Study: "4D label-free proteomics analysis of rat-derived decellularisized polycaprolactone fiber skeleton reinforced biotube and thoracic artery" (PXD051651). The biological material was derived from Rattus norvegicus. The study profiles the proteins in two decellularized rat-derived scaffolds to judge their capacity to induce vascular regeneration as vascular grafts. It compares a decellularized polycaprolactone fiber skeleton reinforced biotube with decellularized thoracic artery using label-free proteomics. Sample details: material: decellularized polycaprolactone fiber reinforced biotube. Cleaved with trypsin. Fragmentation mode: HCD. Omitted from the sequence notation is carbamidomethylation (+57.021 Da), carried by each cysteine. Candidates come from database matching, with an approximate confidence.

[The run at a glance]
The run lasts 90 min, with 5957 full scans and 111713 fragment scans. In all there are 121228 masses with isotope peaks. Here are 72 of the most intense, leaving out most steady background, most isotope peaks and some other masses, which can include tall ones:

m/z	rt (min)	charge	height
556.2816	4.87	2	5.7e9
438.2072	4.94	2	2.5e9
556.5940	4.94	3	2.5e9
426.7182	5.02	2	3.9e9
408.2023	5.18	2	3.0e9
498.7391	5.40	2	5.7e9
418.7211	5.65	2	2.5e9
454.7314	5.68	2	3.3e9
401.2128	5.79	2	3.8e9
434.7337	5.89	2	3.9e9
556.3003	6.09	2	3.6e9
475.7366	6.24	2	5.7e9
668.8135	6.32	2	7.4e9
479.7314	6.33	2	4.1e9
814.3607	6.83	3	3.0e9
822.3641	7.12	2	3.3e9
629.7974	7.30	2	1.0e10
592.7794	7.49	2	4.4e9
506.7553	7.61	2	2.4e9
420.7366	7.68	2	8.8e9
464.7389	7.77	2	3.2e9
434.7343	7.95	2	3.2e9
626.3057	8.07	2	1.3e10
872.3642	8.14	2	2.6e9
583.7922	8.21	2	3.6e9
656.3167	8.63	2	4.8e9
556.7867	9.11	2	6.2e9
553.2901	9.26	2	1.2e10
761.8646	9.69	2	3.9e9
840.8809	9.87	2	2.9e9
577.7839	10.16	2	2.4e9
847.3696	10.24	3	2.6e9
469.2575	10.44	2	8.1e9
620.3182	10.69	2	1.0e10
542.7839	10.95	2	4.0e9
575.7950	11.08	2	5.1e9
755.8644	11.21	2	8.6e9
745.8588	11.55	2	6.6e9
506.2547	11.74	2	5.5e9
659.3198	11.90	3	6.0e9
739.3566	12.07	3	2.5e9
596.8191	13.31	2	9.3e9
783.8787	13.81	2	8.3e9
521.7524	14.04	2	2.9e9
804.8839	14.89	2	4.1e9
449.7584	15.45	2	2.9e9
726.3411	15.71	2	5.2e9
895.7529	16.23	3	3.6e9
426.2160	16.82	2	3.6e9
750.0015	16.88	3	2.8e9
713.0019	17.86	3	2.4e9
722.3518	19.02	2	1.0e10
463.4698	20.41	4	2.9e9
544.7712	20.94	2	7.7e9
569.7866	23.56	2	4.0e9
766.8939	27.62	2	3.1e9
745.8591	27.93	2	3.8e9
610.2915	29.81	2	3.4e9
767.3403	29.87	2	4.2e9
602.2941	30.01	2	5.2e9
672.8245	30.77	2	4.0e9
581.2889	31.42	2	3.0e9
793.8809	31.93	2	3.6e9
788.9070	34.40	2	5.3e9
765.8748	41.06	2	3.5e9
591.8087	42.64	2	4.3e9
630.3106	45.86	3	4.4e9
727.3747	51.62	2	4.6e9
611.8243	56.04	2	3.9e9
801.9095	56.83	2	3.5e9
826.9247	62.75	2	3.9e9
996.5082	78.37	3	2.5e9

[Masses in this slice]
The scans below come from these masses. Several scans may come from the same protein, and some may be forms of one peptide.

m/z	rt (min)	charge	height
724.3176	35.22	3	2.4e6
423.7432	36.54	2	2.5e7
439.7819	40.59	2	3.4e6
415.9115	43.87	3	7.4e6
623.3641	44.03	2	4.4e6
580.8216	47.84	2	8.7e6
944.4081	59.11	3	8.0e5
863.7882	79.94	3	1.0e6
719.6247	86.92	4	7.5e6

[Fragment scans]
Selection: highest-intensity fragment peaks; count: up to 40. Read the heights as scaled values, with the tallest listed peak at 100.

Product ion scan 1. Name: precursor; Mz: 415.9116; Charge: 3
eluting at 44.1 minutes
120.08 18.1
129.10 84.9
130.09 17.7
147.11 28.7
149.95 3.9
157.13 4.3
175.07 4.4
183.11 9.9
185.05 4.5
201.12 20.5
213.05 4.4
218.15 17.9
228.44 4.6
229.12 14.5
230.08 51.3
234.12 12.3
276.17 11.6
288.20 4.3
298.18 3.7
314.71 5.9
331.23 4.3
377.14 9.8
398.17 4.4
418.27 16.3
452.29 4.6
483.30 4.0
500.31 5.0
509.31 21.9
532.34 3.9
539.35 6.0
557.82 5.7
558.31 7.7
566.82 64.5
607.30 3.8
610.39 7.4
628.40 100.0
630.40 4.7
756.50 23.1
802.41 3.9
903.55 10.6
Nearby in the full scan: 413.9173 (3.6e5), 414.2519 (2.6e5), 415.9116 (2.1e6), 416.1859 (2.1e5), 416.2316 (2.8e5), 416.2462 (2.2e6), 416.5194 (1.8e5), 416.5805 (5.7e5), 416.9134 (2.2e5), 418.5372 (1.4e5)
Rank 1: IDNFKPLSLAK
Probability: 99%
From: Transmembrane protein 43 (Tmem43, Q5XIP9)
Interpreted peaks: 120.08 (Imm-F); 129.10 (y1-18); 130.09 (y1-17); 147.11 (y1); 201.12 (a2); 218.15 (y2); 229.12 (b2); 230.08 (int(DN)); 276.17 (int(FK)); 298.18 (int(PLS)); 314.71 (y6^2+); 331.23 (y3); 377.14 (int(DNF)); 418.27 (y4); 452.29 (y8^2+); 509.31 (y9^2+); 557.82 (y10-18^2+); 558.31 (y10-17^2+); 566.82 (y10^2+); 610.39 (y6-18); 628.40 (y6); 756.50 (y7)

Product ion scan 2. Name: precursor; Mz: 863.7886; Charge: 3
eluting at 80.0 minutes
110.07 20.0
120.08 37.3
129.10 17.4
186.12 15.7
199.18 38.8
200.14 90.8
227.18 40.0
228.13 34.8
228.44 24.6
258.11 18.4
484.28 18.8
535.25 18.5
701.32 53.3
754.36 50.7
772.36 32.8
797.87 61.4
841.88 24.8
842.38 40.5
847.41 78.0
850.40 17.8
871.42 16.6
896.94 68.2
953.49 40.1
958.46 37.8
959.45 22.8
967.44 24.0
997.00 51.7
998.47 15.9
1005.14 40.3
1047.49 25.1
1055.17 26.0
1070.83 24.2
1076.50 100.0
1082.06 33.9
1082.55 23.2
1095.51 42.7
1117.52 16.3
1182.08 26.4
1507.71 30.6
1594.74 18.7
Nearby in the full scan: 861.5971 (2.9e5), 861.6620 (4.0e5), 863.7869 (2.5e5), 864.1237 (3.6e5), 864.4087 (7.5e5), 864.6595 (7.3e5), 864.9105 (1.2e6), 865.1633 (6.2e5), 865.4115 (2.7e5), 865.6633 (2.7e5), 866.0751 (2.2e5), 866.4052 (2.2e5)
Rank 1: LLAEGLSLVVSPDSIHSVAPENEGR
Probability: 99%
From: Transmembrane protein 43 (Tmem43, Q5XIP9)
Interpreted peaks: 110.07 (Imm-H); 199.18 (a2); 227.18 (b2); 258.11 (int(AEG)); 484.28 (b5); 701.32 (y6); 754.36 (y14^2+); 772.36 (y7); 797.87 (y15^2+); 847.41 (y16^2+); 871.42 (y8); 896.94 (y17^2+); 953.49 (y18^2+); 958.46 (y9); 997.00 (y19^2+); 1082.06 (y21^2+); 1095.51 (y10); 1182.08 (y23^2+); 1507.71 (y14); 1594.74 (y15)

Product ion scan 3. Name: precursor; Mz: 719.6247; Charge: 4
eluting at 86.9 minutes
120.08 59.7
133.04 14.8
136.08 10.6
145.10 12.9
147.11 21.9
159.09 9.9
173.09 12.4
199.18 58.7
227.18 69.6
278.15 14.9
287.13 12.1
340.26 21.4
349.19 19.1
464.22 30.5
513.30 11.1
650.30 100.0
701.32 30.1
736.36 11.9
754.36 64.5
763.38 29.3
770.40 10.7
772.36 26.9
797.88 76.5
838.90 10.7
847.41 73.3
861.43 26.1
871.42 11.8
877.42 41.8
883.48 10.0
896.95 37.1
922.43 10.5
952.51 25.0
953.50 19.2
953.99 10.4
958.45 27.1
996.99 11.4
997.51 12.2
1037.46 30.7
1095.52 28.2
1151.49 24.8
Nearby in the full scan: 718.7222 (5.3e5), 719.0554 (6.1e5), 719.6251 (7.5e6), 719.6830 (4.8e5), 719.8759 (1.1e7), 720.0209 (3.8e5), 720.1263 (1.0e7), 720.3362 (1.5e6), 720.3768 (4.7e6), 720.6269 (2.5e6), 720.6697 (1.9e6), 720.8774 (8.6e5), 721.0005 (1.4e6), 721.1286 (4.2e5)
Relative to scan 2, this peptide measures about 286.13 Da heavier. The peaks in common include that scan's y8, y9, y10, y14^2+, y15^2+, y16^2+, y17^2+ and y19^2+. Moved by the same mass: scan 2's b2 to 513.30 (b5 here), b5 to 770.40 (b8 here).
Rank 1: TANLLAEGLSLVVSPDSIHSVAPENEGR
Probability: 99%
From: Transmembrane protein 43 (Tmem43, Q5XIP9)
Interpreted peaks: 145.10 (a2); 173.09 (b2); 199.18 (int(LL-28)); 227.18 (int(LL)); 287.13 (b3); 513.30 (b5); 701.32 (y6); 754.36 (y14^2+); 770.40 (b8); 772.36 (y7); 797.88 (y15^2+); 838.90 (y16-17^2+); 847.41 (y16^2+); 871.42 (y8); 883.48 (b9); 896.95 (y17^2+); 952.51 (b10-18); 958.45 (y9); 996.99 (y19^2+); 1095.52 (y10)

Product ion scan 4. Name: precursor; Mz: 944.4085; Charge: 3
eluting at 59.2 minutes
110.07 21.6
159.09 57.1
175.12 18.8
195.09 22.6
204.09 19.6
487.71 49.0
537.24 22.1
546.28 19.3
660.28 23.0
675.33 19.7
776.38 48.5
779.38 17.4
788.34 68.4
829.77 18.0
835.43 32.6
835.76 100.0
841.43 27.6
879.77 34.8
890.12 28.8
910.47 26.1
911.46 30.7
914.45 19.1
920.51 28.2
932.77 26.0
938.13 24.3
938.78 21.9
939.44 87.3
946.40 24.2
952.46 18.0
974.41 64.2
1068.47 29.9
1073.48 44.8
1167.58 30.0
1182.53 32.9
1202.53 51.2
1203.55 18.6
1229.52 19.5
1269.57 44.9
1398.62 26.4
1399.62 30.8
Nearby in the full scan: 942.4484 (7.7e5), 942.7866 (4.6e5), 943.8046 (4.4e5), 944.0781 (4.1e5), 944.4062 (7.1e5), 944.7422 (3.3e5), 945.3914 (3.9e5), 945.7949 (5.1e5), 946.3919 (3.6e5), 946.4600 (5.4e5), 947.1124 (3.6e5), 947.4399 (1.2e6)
Rank 1: HVEMYQWVETEESNEYTEDGQVK with an M+1 precursor
Probability: 99%
From: Transmembrane protein 43 (Tmem43, Q5XIP9)
Interpreted peaks: 110.07 (Imm-H); 159.09 (Imm-W); 487.71 (b7^2+); 537.24 (b8^2+); 546.28 (y5); 660.28 (b5); 675.33 (y6); 776.38 (y7); 788.34 (b6); 939.44 (y8); 946.40 (b15^2+); 974.41 (b7); 1068.47 (y9); 1073.48 (b8); 1182.53 (y10); 1202.53 (b9); 1269.57 (y11); 1398.62 (y12); 1399.62 (y12 M+1)

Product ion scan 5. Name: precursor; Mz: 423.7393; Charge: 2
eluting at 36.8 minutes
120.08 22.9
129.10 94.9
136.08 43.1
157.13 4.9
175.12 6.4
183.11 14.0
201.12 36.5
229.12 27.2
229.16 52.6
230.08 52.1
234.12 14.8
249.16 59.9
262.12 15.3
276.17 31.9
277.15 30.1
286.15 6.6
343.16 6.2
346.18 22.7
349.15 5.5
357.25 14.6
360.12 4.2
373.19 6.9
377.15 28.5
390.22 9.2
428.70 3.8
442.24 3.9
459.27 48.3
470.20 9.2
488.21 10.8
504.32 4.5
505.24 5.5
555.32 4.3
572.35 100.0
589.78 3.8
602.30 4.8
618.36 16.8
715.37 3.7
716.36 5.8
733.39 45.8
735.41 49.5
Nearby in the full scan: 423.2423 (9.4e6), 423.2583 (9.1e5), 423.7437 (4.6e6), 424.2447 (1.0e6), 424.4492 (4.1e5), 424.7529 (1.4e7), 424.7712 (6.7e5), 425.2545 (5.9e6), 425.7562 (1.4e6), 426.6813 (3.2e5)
Compared with scan 1, the neutral mass is about 399.25 Da lighter. The peaks in common include that scan's b2. Moved by the same mass: scan 1's y6 to 229.16 (y2 here), y7 to 357.25 (y3 here).
Rank 1: IDNFKPL
Probability: 99%
From: Transmembrane protein 43 (Tmem43, Q5XIP9)
Interpreted peaks: 120.08 (Imm-F); 201.12 (a2); 229.12 (b2); 229.16 (y2); 343.16 (b3); 357.25 (y3); 377.15 (int(DNF)); 504.32 (y4); 505.24 (int(DNFK)); 618.36 (y5); 715.37 (b6); 716.36 (y6-17); 733.39 (y6)

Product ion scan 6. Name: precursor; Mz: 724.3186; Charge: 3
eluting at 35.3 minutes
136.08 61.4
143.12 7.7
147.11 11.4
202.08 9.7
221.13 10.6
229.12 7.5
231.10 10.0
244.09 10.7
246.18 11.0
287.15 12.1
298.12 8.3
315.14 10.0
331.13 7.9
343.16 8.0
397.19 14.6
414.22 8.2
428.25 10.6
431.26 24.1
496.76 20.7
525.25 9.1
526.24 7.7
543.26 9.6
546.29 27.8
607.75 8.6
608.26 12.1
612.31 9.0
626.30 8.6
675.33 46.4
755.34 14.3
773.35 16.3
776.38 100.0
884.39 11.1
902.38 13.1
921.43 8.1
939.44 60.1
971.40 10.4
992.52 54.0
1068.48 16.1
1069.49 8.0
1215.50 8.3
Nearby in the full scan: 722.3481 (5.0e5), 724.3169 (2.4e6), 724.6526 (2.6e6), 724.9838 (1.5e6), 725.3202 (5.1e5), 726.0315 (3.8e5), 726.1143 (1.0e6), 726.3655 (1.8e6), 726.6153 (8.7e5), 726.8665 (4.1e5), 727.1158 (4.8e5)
Rank 1: QWVETEESNEYTEDGQVK
Probability: 99%
From: Transmembrane protein 43 (Tmem43, Q5XIP9)
Interpreted peaks: 136.08 (Imm-Y); 147.11 (y1); 202.08 (int(SN)); 229.12 (int(VE)); 231.10 (int(ET)); 244.09 (int(NE)); 246.18 (y2); 287.15 (a2); 298.12 (b2-17); 315.14 (b2); 331.13 (int(ESN)); 397.19 (b3-17); 414.22 (b3); 431.26 (y4); 525.25 (b4-18); 543.26 (b4); 546.29 (y5); 626.30 (b5-18); 675.33 (y6); 755.34 (b6-18); 773.35 (b6); 776.38 (y7); 884.39 (b7-18); 902.38 (b7); 921.43 (y8-18); 939.44 (y8); 1068.48 (y9)

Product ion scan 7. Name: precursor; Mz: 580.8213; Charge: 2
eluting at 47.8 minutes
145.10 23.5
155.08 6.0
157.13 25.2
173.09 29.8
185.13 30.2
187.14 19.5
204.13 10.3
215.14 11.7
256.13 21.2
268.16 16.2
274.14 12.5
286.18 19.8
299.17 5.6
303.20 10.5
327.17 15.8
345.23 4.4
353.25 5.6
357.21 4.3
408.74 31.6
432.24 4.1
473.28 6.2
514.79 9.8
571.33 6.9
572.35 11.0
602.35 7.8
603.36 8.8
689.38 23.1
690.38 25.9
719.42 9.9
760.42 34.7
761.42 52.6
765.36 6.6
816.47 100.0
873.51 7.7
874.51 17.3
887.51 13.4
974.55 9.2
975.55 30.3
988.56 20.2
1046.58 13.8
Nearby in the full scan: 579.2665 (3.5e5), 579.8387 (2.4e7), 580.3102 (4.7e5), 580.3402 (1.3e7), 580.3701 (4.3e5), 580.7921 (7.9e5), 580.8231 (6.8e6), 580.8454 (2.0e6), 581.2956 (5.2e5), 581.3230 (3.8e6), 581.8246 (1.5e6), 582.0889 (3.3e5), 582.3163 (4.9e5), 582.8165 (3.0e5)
Rank 1: TATAPFVQIGR
Probability: 90%
From: Transmembrane protein 43 (Tmem43, Q5XIP9)
Interpreted peaks: 145.10 (a2); 155.08 (b2-18); 173.09 (b2); 256.13 (b3-18); 274.14 (b3); 299.17 (int(QIG)); 327.17 (b4-18); 345.23 (y3); 408.74 (y7^2+); 473.28 (y4); 572.35 (y5); 719.42 (y6); 816.47 (y7); 887.51 (y8); 988.56 (y9)

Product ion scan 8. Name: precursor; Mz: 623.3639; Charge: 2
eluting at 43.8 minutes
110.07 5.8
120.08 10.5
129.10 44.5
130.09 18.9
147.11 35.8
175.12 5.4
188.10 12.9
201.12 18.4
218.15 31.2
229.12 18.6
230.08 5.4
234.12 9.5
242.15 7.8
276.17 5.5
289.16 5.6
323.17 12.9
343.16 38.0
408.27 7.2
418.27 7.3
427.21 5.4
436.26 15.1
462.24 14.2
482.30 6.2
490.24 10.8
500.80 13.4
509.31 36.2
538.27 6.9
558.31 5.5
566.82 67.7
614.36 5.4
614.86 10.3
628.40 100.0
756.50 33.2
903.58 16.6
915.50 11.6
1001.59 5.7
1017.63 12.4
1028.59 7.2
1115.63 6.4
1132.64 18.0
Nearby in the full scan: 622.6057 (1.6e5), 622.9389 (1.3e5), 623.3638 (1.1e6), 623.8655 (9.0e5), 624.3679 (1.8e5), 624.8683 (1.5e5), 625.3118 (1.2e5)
Same neutral mass as scan 1, in a different charge state and at about the same time. Shared peaks include that scan's b2, y1, y2, y4, y6, y7, y9^2+ and y10^2+.
Rank 1: IDNFKPLSLAK
Probability: 99%
From: Transmembrane protein 43 (Tmem43, Q5XIP9)
Interpreted peaks: 120.08 (Imm-F); 129.10 (y1-18); 130.09 (y1-17); 147.11 (y1); 201.12 (a2); 218.15 (y2); 229.12 (b2); 230.08 (int(DN)); 276.17 (int(FK)); 343.16 (b3); 418.27 (y4); 462.24 (a4); 482.30 (int(PLSLA)); 490.24 (b4); 500.80 (y9-17^2+); 509.31 (y9^2+); 558.31 (y10-17^2+); 566.82 (y10^2+); 614.36 (precursor-18^2+); 628.40 (y6); 756.50 (y7); 903.58 (y8); 915.50 (b8); 1017.63 (y9); 1028.59 (b9); 1115.63 (y10-17); 1132.64 (y10)

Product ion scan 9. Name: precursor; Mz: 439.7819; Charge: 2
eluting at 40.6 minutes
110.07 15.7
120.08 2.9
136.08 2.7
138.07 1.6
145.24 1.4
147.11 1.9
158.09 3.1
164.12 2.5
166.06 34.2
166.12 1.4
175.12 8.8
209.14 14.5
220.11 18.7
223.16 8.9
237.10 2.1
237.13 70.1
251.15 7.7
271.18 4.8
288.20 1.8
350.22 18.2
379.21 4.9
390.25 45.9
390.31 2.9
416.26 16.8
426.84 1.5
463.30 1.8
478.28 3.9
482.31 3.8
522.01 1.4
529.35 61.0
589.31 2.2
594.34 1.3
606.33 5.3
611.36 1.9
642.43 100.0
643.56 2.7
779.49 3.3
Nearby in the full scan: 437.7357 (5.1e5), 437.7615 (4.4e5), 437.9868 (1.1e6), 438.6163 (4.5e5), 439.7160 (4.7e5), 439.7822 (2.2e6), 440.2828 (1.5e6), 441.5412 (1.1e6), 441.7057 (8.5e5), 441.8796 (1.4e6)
Rank 1: VHIIGALR
Probability: 99%
From: Transmembrane protein 43 (Tmem43, Q5XIP9)
Interpreted peaks: 110.07 (Imm-H); 158.09 (y1-17); 175.12 (y1); 209.14 (a2); 223.16 (int(HI-28)); 237.13 (b2); 251.15 (int(HI)); 271.18 (y2-17); 288.20 (y2); 350.22 (b3); 390.25 (y7^2+); 416.26 (y4); 463.30 (b4); 529.35 (y5); 642.43 (y6); 779.49 (y7)

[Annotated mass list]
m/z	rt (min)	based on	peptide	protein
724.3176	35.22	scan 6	QWVETEESNEYTEDGQVK	Tmem43
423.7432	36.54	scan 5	IDNFKPL	Tmem43
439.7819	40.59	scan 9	VHIIGALR	Tmem43
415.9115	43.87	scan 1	IDNFKPLSLAK	Tmem43
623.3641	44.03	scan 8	IDNFKPLSLAK	Tmem43
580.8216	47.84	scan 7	TATAPFVQIGR	Tmem43
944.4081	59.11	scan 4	HVEMYQWVETEESNEYTEDGQVK with an M+1 precursor	Tmem43
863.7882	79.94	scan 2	LLAEGLSLVVSPDSIHSVAPENEGR	Tmem43
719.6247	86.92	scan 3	TANLLAEGLSLVVSPDSIHSVAPENEGR	Tmem43

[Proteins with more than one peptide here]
- Scans 1, 2, 3, 4, 5, 6, 7, 8 and 9: 8 peptides of Transmembrane protein 43 (Tmem43, Q5XIP9). These scans cover residues 60-87, 89-96, 118-140, 179-189 and 200-210 of its 400 residues.